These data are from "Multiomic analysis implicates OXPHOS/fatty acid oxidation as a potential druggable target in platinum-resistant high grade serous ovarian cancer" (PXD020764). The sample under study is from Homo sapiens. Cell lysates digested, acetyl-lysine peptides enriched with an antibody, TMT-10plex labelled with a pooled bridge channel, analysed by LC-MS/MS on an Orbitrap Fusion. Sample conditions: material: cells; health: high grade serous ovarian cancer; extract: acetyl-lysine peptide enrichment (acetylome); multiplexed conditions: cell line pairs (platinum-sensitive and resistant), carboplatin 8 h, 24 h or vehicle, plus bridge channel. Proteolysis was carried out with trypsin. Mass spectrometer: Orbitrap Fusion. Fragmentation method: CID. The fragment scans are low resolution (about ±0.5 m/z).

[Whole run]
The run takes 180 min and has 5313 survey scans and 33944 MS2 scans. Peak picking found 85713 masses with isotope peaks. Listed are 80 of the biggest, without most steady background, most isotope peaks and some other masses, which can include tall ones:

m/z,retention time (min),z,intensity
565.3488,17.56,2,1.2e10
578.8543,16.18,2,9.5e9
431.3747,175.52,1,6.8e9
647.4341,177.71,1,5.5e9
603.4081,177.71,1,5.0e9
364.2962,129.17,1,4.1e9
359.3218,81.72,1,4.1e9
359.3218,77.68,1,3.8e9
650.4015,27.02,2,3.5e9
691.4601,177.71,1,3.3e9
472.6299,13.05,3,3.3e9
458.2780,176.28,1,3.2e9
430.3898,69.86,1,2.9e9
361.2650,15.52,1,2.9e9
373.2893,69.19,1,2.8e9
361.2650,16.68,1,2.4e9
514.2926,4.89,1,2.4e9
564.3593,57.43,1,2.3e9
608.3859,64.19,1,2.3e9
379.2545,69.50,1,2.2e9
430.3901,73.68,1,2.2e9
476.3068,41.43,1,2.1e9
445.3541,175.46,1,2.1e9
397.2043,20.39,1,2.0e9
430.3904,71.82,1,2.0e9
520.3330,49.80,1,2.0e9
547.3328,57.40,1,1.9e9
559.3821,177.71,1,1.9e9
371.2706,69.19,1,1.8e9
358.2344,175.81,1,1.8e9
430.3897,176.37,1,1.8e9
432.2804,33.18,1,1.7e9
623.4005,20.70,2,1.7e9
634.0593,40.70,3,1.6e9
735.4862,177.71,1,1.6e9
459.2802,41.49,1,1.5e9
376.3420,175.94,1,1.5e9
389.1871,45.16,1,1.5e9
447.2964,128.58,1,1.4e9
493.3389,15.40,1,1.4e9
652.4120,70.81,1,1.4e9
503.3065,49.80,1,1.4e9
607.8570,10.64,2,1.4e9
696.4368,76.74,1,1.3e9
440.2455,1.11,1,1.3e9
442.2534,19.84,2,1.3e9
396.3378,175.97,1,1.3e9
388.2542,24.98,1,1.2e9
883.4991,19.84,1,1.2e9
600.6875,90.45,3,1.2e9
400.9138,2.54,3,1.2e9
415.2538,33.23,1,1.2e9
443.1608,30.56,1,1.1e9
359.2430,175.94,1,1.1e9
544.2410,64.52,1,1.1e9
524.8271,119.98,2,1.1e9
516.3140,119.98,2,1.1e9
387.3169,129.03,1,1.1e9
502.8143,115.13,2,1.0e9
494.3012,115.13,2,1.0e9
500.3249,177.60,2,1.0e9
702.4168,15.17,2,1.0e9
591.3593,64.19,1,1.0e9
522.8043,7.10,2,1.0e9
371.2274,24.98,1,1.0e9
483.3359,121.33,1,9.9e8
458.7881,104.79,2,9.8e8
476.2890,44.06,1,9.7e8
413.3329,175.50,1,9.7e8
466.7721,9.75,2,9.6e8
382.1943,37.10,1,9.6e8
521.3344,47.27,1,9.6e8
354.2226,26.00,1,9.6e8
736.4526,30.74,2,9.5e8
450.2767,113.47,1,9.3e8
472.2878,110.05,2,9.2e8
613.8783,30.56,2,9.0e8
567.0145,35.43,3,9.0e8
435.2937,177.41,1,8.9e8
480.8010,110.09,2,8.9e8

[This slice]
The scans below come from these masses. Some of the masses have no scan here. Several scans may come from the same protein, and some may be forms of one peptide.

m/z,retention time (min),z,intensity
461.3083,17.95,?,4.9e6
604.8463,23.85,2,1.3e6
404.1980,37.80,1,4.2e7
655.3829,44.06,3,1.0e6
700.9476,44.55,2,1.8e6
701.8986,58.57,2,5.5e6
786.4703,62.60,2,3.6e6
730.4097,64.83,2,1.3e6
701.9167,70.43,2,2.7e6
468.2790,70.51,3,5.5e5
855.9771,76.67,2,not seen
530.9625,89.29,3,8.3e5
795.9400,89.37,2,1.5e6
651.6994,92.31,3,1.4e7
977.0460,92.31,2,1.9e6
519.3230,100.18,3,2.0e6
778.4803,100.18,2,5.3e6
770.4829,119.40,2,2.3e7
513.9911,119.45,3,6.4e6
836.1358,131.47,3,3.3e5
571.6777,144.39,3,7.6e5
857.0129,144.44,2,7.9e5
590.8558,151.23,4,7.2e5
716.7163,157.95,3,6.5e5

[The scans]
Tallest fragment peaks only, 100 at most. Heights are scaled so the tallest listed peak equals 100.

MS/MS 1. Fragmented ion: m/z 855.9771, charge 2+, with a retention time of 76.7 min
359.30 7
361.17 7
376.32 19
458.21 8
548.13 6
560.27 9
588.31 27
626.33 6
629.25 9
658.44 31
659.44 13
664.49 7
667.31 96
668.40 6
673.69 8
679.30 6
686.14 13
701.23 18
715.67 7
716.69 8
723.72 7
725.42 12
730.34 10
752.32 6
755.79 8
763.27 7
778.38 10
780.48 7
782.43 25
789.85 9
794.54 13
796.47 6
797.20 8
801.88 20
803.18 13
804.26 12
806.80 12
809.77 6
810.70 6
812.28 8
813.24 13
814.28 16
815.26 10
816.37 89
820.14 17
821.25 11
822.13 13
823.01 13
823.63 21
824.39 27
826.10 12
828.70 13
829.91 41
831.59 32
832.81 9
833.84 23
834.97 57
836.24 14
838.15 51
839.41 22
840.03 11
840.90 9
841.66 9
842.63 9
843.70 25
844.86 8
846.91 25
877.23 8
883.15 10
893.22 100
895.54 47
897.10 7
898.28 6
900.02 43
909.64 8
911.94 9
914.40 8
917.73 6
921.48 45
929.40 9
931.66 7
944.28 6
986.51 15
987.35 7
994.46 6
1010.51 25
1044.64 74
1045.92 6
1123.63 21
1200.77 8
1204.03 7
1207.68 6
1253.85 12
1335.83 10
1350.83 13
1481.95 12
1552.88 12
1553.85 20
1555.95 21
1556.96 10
Fragment ions: 359.30 y_1-17, 361.17 b_1, 376.32 y_1, 560.27 a_3, 588.31 b_3, 667.31 y_3, 668.40 y_3 13C, 782.43 y_4, 816.37 b_5, 846.91 parent-18^2, 895.54 y_5, 929.40 b_6, 1010.51 y_6, 1044.64 b_7, 1123.63 y_7, 1207.68 b_8, 1350.83 y_9
Sequence: [TMT6plex]-MGK[Acetyl]IDIDYQK[TMT6plex]
Confidence: 99%

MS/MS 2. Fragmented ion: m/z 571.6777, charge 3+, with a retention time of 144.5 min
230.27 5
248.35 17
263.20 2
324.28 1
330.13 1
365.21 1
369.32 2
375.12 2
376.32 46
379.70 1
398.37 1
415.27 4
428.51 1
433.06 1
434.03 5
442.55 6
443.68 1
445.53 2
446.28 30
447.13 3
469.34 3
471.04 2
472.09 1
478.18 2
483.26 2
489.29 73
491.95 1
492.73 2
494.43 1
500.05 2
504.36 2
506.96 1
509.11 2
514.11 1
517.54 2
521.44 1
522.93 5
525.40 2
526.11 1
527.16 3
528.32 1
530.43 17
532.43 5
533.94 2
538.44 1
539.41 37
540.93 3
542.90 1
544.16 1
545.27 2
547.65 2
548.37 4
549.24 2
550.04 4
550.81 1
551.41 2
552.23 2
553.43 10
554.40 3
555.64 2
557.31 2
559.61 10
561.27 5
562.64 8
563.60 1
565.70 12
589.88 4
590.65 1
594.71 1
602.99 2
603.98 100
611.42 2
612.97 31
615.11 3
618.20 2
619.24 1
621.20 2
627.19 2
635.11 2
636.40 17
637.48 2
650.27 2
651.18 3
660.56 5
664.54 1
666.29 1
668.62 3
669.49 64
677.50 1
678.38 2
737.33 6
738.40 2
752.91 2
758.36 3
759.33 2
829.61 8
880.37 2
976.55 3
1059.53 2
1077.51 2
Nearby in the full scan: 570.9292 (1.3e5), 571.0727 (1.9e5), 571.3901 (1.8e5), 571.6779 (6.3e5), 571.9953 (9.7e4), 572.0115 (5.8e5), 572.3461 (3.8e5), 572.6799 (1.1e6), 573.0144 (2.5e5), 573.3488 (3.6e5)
Fragment ions: 376.32 y_1, 415.27 b_7^2, 478.18 y_6^2, 489.29 y_2, 530.43 b_9-18^2, 539.41 b_9^2, 553.43 b_4-17, 554.40 b_4-17 13C, 565.70 parent-18^3, 603.98 b_10-18^2, 612.97 b_10^2, 636.40 y_3, 637.48 y_3 13C, 669.49 b_11^2, 737.33 y_4, 738.40 y_4 13C, 758.36 b_6, 829.61 b_7, 976.55 b_8, 1059.53 b_9-18
Sequence: [TMT6plex]-IIGGGMAFTFLK[TMT6plex]
Confidence: 99%

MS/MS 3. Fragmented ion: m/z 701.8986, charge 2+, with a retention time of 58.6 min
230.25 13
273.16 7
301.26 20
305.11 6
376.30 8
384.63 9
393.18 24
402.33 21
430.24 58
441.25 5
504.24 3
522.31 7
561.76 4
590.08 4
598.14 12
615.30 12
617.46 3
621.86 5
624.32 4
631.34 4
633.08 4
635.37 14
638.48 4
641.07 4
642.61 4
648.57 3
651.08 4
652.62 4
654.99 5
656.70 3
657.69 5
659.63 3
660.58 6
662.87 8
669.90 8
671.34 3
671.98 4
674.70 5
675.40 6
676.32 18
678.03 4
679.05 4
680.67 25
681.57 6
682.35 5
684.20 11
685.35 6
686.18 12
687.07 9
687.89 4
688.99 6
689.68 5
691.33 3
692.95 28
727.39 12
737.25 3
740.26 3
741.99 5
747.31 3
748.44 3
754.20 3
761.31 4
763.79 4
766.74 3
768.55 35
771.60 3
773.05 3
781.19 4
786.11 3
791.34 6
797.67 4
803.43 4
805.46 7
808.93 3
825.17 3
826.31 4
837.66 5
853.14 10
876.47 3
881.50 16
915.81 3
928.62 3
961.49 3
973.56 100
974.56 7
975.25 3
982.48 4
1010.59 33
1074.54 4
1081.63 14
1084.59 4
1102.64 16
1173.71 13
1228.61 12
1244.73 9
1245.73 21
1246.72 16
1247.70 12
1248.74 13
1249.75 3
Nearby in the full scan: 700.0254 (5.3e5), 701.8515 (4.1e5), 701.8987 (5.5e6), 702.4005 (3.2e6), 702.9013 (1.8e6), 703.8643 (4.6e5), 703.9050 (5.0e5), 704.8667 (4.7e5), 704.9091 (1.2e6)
Fragment ions: 273.16 a_1, 301.26 b_1, 393.18 y_3, 402.33 a_2, 430.24 b_2, 504.24 y_4-18, 522.31 y_4, 635.37 y_5, 692.95 parent-18^2, 768.55 b_5, 805.46 y_6, 876.47 y_7, 881.50 b_6, 973.56 y_8, 974.56 y_8 13C, 1010.59 b_7, 1081.63 b_8, 1084.59 y_9-18, 1102.64 y_9, 1228.61 b_9
Sequence: [TMT6plex]-AEPAK[Acetyl]IEAFR
Confidence: 99%

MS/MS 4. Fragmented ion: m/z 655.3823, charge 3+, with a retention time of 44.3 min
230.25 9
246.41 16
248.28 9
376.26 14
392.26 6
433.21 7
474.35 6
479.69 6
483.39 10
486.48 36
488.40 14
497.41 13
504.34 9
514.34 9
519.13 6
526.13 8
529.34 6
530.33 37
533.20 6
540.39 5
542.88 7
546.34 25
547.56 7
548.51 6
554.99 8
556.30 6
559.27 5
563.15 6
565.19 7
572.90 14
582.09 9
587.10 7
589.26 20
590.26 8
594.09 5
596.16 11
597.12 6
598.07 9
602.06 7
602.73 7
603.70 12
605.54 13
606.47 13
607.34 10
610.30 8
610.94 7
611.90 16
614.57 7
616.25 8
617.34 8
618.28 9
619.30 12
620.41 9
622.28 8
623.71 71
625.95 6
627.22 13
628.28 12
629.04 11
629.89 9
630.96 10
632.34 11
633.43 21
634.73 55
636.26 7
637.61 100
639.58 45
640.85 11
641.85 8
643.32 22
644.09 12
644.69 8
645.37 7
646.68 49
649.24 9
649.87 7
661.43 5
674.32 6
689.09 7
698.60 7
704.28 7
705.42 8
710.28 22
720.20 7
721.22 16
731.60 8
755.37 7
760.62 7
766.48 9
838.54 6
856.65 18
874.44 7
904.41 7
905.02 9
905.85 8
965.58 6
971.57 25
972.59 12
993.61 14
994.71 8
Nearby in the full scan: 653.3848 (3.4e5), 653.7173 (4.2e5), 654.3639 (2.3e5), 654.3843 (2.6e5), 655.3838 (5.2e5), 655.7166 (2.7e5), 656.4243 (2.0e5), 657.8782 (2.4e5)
Fragment ions: 376.26 y_1, 486.48 y_6^2, 488.40 b_7-18^2, 497.41 b_7^2, 514.34 b_3, 529.34 y_2-17, 530.33 b_12^3, 546.34 y_2, 554.99 y_7^2, 605.54 y_8^2, 643.32 b_10-18^2 or y_3-18, 661.43 y_3, 755.37 b_5, 838.54 b_6-18, 874.44 y_5, 971.57 y_6, 972.59 y_6 13C, 993.61 b_7, 994.71 b_7 13C
Sequence: [TMT6plex]-GVQLQTHPNVDK[Acetyl]K[TMT6plex]
Confidence: 99%

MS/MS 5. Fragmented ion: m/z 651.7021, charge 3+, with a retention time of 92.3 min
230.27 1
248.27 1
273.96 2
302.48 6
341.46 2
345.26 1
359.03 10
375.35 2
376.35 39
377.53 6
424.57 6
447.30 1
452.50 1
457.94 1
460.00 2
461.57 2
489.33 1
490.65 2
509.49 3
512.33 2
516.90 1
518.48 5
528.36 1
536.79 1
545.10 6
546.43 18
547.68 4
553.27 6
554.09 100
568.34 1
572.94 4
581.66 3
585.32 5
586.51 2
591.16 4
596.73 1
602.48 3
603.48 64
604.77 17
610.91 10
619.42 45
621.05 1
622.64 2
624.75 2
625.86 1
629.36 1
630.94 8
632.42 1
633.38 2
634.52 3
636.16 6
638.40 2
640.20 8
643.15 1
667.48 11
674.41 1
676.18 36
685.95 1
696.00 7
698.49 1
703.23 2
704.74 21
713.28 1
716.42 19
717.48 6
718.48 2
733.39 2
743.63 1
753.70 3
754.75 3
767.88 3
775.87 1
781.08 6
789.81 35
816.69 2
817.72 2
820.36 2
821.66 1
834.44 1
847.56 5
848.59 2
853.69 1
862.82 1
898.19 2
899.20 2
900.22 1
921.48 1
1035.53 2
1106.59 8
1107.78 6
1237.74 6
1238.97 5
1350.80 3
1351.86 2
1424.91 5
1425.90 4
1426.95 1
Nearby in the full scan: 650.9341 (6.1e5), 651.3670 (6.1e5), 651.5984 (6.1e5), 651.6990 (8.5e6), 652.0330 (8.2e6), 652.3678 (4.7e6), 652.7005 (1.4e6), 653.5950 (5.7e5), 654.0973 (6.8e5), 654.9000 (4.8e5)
Fragment ions: 273.96 y_2^2, 302.48 y_3^2, 359.03 y_4^2, 376.35 y_1, 377.53 y_1 13C, 424.57 y_5^2, 460.00 y_6^2, 509.49 b_7-18^2, 518.48 b_7^2, 546.43 y_2, 554.09 b_8^2, 603.48 y_3, 619.42 b_9^2, 676.18 b_10^2, 704.74 b_11^2, 716.42 y_4, 717.48 y_4 13C, 789.81 b_12^2, 847.56 y_5, 848.59 y_5 13C, 1106.59 b_8, 1107.78 b_8 13C, 1237.74 b_9, 1350.80 b_10, 1351.86 b_10 13C
Sequence: [TMT6plex]-LFQSDTNAMLGK[Acetyl]K[TMT6plex]
Confidence: 99%

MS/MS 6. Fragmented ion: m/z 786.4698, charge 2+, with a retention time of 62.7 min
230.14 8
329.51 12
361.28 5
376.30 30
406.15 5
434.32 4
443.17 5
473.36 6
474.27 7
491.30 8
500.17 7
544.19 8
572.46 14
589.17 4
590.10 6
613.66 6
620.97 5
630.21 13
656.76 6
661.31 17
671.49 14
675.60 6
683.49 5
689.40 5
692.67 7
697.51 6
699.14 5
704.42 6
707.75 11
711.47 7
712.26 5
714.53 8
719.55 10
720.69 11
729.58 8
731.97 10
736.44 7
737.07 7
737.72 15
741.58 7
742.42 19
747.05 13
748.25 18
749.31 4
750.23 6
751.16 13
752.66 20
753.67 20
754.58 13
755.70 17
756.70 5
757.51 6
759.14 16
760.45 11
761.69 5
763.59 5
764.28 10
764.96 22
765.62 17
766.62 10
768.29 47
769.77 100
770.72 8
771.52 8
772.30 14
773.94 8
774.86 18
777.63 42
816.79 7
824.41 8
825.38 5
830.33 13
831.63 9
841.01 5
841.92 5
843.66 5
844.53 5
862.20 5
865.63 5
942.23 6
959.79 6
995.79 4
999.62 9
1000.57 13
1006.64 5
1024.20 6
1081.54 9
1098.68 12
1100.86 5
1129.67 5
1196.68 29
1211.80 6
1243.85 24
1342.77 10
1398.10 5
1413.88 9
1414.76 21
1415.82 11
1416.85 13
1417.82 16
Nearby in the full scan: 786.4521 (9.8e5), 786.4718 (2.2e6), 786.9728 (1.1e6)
Fragment ions: 361.28 y_3, 443.17 b_2, 474.27 y_4, 544.19 a_3, 572.46 b_3, 630.21 y_6, 711.47 y_7-18, 714.53 a_4, 729.58 y_7, 742.42 b_4, 777.63 parent-18^2, 830.33 y_8, 843.66 b_5, 999.62 b_7, 1000.57 y_9, 1081.54 b_8-17, 1098.68 b_8, 1129.67 y_10, 1211.80 b_9, 1243.85 y_11
Sequence: [TMT6plex]-VNEK[Acetyl]TVGVIVSR
Confidence: 99%

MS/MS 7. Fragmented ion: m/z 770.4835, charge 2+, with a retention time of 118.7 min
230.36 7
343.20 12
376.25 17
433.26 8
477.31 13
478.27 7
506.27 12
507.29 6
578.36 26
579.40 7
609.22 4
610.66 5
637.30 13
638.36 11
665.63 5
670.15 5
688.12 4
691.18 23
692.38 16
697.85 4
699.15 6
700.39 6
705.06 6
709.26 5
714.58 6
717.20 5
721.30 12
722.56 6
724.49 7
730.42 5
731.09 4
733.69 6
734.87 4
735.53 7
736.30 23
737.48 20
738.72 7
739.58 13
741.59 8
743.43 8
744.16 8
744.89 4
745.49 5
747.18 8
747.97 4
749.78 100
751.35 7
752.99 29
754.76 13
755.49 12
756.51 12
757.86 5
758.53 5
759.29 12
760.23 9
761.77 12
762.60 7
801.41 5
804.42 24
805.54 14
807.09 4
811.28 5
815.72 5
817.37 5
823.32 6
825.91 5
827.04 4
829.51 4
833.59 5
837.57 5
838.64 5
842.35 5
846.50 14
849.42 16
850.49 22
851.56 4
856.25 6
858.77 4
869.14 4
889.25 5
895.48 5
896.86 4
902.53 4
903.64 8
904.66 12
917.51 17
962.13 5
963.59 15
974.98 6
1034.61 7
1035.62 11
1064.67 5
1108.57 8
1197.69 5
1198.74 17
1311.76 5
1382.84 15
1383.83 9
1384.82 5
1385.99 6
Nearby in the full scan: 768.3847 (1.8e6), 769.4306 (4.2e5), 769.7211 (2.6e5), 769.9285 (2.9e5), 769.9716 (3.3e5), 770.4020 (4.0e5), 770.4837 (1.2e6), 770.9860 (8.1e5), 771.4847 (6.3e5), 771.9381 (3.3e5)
Fragment ions: 343.20 b_1, 376.25 y_1, 477.31 y_2, 506.27 b_2, 578.36 y_3, 579.40 y_3 13C, 609.22 a_3, 637.30 b_3, 736.30 b_4, 761.77 parent-18^2, 804.42 y_5, 805.54 y_5 13C, 849.42 b_5, 903.64 y_6, 1034.61 y_7, 1035.62 a_7, 1197.69 y_8
Sequence: [TMT6plex]-LYMVLITTK[TMT6plex]
Confidence: 99%

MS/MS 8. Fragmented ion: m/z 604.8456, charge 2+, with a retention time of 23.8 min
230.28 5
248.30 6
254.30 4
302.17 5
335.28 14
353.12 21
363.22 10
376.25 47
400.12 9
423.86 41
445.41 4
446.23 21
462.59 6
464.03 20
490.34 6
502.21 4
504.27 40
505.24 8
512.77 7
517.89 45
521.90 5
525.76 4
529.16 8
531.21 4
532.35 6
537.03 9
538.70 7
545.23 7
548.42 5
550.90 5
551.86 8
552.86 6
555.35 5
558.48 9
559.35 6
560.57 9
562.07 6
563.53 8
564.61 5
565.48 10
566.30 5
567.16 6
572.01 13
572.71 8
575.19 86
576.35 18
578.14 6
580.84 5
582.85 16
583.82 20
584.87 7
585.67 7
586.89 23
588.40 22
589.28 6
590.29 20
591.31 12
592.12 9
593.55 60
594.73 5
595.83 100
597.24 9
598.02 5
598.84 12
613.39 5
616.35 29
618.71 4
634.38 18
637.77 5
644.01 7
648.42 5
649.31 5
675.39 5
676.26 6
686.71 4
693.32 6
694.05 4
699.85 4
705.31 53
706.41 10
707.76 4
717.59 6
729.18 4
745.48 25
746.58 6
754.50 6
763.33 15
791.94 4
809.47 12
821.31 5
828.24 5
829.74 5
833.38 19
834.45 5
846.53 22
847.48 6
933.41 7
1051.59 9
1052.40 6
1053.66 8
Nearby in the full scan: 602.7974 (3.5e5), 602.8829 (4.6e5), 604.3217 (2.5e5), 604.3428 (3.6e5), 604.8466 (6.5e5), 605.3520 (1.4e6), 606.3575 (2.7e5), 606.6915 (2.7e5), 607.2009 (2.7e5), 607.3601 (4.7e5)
Fragment ions: 400.12 b_1, 446.23 y_4, 517.89 b_7^2, 545.23 b_2-18, 563.53 b_2, 575.19 y_5, 576.35 y_5 13C, 595.83 parent-18^2, 616.35 b_3-18, 634.38 b_3, 745.48 b_4-18, 746.58 b_4-18 13C, 763.33 b_4, 809.47 y_7, 933.41 b_6
Sequence: [TMT6plex]-K[Acetyl]YAEAVTR
Confidence: 98%

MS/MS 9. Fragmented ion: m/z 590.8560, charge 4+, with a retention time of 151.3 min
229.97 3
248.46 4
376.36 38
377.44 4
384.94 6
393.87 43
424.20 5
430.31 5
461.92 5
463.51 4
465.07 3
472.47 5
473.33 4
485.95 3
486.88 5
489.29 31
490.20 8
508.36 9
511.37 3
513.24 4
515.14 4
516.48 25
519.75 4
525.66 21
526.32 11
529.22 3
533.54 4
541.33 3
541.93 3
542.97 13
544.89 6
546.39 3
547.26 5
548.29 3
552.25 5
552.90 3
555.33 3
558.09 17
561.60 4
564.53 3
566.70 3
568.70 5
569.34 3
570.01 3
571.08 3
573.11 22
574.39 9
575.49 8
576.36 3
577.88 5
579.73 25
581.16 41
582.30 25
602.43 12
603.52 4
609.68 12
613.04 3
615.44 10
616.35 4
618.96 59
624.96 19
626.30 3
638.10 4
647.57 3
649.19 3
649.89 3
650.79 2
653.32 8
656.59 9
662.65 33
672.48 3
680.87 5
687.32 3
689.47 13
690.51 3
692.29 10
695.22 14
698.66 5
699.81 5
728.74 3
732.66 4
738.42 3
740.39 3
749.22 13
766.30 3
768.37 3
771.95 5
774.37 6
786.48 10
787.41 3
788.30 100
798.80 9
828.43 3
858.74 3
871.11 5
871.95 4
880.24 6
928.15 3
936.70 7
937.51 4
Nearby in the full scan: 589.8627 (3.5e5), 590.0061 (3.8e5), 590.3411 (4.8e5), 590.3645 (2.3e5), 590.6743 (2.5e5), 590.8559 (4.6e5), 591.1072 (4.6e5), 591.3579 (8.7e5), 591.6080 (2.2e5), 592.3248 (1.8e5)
Fragment ions: 376.36 y_1, 377.44 y_1 13C, 393.87 y_5^2, 489.29 y_2, 490.20 y_2 13C, 525.66 b_11^3, 558.09 b_12^3, 602.43 y_3, 603.52 y_3 13C, 624.96 b_14^3, 662.65 b_15^3, 689.47 y_4, 690.51 y_4 13C, 692.29 y_15^3, 695.22 b_10^2, 740.39 b_5, 786.48 y_5, 787.41 y_5 13C, 788.30 b_11^2
Sequence: [TMT6plex]-GLLINFIHHNWPSLLK[TMT6plex]
Confidence: 99%

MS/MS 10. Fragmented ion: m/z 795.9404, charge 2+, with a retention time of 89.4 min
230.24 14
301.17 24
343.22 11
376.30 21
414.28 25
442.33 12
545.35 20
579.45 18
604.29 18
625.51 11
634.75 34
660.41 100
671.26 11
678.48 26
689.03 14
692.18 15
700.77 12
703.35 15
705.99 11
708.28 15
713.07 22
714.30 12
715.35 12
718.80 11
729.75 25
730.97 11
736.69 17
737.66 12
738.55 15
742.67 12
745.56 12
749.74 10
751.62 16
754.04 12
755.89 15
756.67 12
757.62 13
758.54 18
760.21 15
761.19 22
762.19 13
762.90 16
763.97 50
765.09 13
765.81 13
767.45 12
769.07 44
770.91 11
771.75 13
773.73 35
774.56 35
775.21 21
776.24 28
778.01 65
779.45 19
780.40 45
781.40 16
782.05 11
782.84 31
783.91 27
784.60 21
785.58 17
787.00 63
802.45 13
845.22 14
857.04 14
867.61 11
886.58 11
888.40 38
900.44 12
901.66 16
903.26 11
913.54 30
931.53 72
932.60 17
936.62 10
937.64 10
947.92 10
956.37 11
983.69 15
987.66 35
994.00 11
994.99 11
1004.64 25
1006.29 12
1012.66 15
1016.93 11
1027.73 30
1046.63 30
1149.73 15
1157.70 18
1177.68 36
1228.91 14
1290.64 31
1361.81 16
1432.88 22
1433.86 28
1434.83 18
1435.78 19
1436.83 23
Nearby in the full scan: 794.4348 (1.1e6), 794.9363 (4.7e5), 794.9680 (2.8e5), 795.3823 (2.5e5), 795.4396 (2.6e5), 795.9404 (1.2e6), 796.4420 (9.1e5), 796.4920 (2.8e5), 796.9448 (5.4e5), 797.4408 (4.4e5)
Fragment ions: 301.17 b_1, 414.28 b_2, 545.35 b_3, 604.29 y_5, 660.41 b_4, 703.35 y_6, 787.00 parent-18^2, 802.45 y_7, 888.40 b_6, 913.54 y_8-18, 931.53 y_8, 932.60 y_8 13C, 987.66 b_7, 1046.63 y_9, 1157.70 b_8, 1177.68 y_10, 1290.64 y_11
Sequence: [TMT6plex]-ALMDEVVK[Acetyl]ATSR
Confidence: 99%

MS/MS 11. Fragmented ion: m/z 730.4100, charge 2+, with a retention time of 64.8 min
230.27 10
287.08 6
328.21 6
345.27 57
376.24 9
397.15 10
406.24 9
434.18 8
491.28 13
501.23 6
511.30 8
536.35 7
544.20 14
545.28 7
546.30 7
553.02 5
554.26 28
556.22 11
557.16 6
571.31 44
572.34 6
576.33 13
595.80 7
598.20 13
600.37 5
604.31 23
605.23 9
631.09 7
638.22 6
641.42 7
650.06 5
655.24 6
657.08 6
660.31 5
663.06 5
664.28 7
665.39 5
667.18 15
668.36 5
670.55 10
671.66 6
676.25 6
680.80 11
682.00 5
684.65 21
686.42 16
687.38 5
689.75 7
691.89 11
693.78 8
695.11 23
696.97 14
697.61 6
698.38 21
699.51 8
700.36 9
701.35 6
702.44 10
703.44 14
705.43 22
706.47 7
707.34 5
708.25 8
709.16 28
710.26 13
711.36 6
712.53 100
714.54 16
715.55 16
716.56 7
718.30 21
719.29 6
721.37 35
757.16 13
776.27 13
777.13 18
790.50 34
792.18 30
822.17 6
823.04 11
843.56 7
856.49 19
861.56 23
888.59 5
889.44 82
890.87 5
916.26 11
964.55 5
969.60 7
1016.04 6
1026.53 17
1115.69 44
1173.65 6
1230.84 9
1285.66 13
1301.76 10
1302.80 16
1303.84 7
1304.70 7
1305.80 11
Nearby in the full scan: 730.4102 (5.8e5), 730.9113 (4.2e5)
Fragment ions: 287.08 b_1, 328.21 y_2-17, 345.27 y_2, 406.24 a_2, 434.18 b_2, 491.28 b_3, 554.26 y_4-17, 571.31 y_4, 572.34 y_4 13C, 576.33 a_4, 604.31 b_4, 605.23 b_4 13C, 705.43 a_5, 721.37 parent-18^2, 790.50 b_6, 856.49 y_7, 861.56 a_7, 889.44 b_7, 969.60 y_8, 1026.53 y_9, 1115.69 b_9, 1173.65 y_10, 1285.66 b_10
Sequence: [TMT6plex]-GFGLEGVPEK[Acetyl]R
Confidence: 99%

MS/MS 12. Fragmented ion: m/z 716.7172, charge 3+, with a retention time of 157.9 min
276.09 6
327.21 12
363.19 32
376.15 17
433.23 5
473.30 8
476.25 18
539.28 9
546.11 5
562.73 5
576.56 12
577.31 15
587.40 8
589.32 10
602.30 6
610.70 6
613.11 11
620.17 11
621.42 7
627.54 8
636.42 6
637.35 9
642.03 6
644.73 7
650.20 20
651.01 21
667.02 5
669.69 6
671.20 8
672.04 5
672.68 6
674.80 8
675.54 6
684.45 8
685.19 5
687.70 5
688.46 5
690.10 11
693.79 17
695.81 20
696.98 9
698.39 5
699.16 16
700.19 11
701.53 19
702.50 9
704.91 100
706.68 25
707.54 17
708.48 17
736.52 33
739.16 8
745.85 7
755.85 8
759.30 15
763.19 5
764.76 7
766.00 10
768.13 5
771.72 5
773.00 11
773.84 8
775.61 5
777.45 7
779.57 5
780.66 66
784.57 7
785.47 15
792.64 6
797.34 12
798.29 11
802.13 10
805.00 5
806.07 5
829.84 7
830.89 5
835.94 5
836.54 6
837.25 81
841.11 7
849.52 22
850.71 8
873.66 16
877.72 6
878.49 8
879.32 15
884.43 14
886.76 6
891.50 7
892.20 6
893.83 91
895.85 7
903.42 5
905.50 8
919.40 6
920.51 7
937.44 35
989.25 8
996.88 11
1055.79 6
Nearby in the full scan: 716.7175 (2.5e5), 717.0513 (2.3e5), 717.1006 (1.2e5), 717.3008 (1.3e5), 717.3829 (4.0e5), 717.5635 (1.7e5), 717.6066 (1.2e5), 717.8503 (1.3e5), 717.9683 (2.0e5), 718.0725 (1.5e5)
Fragment ions: 276.09 y_2, 363.19 y_3, 473.30 b_2-18, 476.25 y_4, 589.32 y_5, 602.30 b_3-18, 620.17 b_3, 650.20 b_9^2, 736.52 y_6, 780.66 b_11^2, 837.25 b_12^2, 849.52 y_7, 850.71 y_7 13C, 893.83 b_13^2, 937.44 b_14^2
Sequence: [TMT6plex]-FNEPGSQYFIFLLSTR
Confidence: 90%

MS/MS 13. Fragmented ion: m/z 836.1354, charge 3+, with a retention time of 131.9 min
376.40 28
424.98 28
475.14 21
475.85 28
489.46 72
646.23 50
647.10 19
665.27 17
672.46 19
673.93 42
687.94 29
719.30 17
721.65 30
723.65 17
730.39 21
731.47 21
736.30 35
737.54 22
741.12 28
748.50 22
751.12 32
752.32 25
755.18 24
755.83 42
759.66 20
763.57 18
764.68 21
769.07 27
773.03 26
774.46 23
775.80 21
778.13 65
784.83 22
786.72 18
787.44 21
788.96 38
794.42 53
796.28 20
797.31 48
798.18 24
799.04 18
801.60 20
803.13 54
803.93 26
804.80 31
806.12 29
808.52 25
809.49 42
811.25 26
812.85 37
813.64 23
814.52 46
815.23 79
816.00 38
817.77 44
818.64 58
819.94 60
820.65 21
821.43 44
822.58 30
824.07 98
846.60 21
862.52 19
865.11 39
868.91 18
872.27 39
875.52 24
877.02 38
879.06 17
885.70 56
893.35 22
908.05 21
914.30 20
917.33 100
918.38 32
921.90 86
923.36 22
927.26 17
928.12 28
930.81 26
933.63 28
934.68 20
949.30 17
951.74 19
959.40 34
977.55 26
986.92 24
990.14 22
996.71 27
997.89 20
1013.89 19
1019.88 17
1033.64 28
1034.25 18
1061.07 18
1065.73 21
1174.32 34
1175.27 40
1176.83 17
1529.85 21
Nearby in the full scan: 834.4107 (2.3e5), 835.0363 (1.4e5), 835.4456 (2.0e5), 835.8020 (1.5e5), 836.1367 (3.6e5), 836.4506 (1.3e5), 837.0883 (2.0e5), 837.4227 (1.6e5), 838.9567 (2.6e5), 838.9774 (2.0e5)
Fragment ions: 424.98 b_3^2, 489.46 b_4^2, 673.93 b_8^2, 687.94 y_11^2, 736.30 y_6, 755.83 b_9^2, 885.70 b_11^2, 959.40 b_12^2, 977.55 b_4, 996.71 y_8, 997.89 y_8 13C
Sequence: [TMT6plex]-K[TMT6plex]FNEPGSQYFIFLLSTR selected as M+1
Confidence: 90%

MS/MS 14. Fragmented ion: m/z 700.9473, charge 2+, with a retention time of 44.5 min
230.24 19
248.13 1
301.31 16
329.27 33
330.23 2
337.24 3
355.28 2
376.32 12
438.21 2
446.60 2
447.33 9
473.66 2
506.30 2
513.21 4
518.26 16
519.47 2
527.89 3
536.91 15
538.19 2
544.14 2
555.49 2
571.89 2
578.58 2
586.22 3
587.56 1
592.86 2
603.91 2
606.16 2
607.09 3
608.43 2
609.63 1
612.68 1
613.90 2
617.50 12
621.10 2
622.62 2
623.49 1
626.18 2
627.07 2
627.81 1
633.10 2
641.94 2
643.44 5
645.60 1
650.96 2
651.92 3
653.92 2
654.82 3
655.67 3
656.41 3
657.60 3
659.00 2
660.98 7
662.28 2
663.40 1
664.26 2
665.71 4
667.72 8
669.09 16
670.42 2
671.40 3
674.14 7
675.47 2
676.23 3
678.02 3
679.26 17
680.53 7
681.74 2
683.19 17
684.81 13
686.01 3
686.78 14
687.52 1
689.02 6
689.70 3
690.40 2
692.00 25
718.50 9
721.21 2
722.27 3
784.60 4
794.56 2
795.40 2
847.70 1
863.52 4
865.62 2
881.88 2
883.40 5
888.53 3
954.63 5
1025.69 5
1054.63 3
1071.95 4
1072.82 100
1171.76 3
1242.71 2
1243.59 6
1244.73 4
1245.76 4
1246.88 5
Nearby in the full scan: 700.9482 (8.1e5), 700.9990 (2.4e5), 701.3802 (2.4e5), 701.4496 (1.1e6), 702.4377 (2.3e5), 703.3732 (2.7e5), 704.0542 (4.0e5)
Fragment ions: 301.31 a_1, 329.27 b_1, 376.32 y_1, 447.33 y_2, 518.26 y_3, 536.91 y_8^2, 617.50 y_4, 692.00 parent-18^2, 718.50 y_5, 784.60 b_5, 865.62 b_6-18, 888.53 y_6, 954.63 b_7, 1025.69 b_8, 1054.63 y_8-18, 1072.82 y_8
Sequence: [TMT6plex]-VPSK[Acetyl]TVAAK[TMT6plex]
Confidence: 99%

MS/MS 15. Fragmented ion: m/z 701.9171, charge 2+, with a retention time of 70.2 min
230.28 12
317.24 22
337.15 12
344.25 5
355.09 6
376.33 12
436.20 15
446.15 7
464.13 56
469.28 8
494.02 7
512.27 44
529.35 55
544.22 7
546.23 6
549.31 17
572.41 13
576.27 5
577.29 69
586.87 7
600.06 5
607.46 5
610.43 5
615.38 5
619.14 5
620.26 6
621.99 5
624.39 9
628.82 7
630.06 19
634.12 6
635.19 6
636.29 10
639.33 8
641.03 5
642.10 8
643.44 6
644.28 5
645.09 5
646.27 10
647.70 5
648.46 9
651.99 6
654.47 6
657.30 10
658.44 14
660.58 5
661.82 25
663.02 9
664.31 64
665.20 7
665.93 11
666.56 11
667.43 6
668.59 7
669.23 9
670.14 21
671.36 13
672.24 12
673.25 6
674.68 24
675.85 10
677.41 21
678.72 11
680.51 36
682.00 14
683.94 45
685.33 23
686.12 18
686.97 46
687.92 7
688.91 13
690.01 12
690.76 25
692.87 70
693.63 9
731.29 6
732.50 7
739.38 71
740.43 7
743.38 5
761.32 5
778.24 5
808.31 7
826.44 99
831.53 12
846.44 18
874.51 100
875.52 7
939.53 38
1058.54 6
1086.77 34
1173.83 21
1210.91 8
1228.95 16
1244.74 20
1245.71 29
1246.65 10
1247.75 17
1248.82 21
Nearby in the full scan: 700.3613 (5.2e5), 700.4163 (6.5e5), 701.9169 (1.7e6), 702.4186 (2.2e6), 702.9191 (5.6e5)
Fragment ions: 317.24 b_1, 436.20 a_2, 446.15 b_2-18, 464.13 b_2, 512.27 y_4-17, 529.35 y_4, 549.31 a_3, 577.29 b_3, 624.39 y_5-18, 636.29 a_4, 646.27 b_4-18, 664.31 b_4, 665.20 b_4 13C, 692.87 parent-18^2, 739.38 y_6, 740.43 y_6 13C, 743.38 b_5-18, 761.32 b_5, 826.44 y_7, 874.51 b_6, 875.52 b_6 13C, 939.53 y_8, 1058.54 b_8, 1086.77 y_9
Sequence: [TMT6plex]-SFISPIPSK[Acetyl]R
Confidence: 99%

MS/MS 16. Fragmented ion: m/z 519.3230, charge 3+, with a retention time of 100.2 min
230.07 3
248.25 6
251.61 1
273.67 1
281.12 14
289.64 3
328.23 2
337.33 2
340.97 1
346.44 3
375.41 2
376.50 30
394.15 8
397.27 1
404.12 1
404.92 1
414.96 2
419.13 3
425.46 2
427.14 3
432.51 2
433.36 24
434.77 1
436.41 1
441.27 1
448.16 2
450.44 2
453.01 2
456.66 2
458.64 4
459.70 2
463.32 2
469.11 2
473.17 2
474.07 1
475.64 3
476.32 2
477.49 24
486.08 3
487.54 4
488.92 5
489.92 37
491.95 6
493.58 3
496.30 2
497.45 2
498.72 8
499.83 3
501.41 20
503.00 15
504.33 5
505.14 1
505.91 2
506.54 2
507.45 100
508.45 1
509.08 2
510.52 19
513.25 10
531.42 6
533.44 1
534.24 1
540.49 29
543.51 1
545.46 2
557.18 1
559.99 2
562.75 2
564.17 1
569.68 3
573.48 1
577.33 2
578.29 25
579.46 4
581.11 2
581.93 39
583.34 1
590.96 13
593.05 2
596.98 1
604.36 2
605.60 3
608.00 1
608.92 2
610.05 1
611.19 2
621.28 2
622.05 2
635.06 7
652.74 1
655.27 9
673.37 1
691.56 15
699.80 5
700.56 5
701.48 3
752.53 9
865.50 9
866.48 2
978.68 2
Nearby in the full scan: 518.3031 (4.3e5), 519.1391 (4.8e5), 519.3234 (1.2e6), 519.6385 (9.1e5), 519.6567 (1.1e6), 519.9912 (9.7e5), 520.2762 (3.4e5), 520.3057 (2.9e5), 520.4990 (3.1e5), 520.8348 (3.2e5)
Against scan 7, the neutral mass is about 15.99 Da heavier. Shared peaks include scan 7's y_1, y_2 and y_3. Shifted by that mass: scan 7's b_4 to 752.53, b_5 to 865.50.
Fragment ions: 346.44 y_4^2, 376.50 y_1, 433.36 b_5^2, 477.49 y_2, 489.92 b_6^2, 540.49 b_7^2, 578.29 y_3, 579.46 y_3 13C, 581.93 b_8-18^2, 590.96 b_8^2, 691.56 y_4, 752.53 b_4, 865.50 b_5, 866.48 b_5 13C
Sequence: [TMT6plex]-LYM[Oxidation]VLITTK[TMT6plex]
Confidence: 99%

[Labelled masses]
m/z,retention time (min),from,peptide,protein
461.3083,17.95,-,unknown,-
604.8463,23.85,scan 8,[TMT6plex]-K[Acetyl]YAEAVTR,PGK1
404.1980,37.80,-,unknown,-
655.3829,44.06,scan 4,[TMT6plex]-GVQLQTHPNVDK[Acetyl]K[TMT6plex],ARCN1
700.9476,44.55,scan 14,[TMT6plex]-VPSK[Acetyl]TVAAK[TMT6plex],TOP2B
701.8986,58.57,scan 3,[TMT6plex]-AEPAK[Acetyl]IEAFR,PGK1
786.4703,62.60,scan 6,[TMT6plex]-VNEK[Acetyl]TVGVIVSR,TCF20
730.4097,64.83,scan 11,[TMT6plex]-GFGLEGVPEK[Acetyl]R,TCF20
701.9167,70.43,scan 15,[TMT6plex]-SFISPIPSK[Acetyl]R,TCF20
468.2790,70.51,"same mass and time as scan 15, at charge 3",[TMT6plex]-SFISPIPSK[Acetyl]R,TCF20
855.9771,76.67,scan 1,[TMT6plex]-MGK[Acetyl]IDIDYQK[TMT6plex],SF3B2
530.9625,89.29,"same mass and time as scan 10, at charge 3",[TMT6plex]-ALMDEVVK[Acetyl]ATSR,PGK1
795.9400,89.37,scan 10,[TMT6plex]-ALMDEVVK[Acetyl]ATSR,PGK1
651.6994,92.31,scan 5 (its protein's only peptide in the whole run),[TMT6plex]-LFQSDTNAMLGK[Acetyl]K[TMT6plex],YEATS4 (rests on one peptide)
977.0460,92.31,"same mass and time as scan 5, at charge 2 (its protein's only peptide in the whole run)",[TMT6plex]-LFQSDTNAMLGK[Acetyl]K[TMT6plex],YEATS4 (rests on one peptide)
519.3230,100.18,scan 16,[TMT6plex]-LYM[Oxidation]VLITTK[TMT6plex],ARCN1
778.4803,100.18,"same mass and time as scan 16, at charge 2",[TMT6plex]-LYM[Oxidation]VLITTK[TMT6plex],ARCN1
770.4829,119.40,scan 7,[TMT6plex]-LYMVLITTK[TMT6plex],ARCN1
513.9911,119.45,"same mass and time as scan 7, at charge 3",[TMT6plex]-LYMVLITTK[TMT6plex],ARCN1
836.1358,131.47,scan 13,[TMT6plex]-K[TMT6plex]FNEPGSQYFIFLLSTR selected as M+1,SMARCA2
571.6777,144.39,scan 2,[TMT6plex]-IIGGGMAFTFLK[TMT6plex],PGK1
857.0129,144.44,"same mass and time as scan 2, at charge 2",[TMT6plex]-IIGGGMAFTFLK[TMT6plex],PGK1
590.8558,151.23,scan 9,[TMT6plex]-GLLINFIHHNWPSLLK[TMT6plex],TOP2B
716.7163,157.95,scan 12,[TMT6plex]-FNEPGSQYFIFLLSTR,SMARCA2

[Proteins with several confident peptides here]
- Scans 2, 3, 8 and 10: 4 peptides of Phosphoglycerate kinase 1 (PGK1, P00558). These scans cover residues 142-151, 235-246, 323-330 and 354-365 of its 417 residues.
- Scans 4, 7 and 16: 2 peptides of Coatomer subunit delta (ARCN1, P48444). These scans cover residues 64-72 and 324-336 of its 511 residues.
- Scans 6, 11 and 15: 3 peptides of Transcription factor 20 (TCF20, Q9UGU0). These scans cover residues 437-447, 599-610 and 1259-1268 of its 1960 residues.
- Scans 9 and 14: 2 peptides of DNA topoisomerase 2-beta (TOP2B, Q02880). These scans cover residues 572-587 and 1487-1495 of its 1626 residues.
- Scans 12 and 13: 2 peptides of SWI/SNF-related matrix-associated actin-dependent regulator of chromatin subfamily A member 2 (SMARCA2, P51531). These scans cover residues 1111-1127 of its 1590 residues.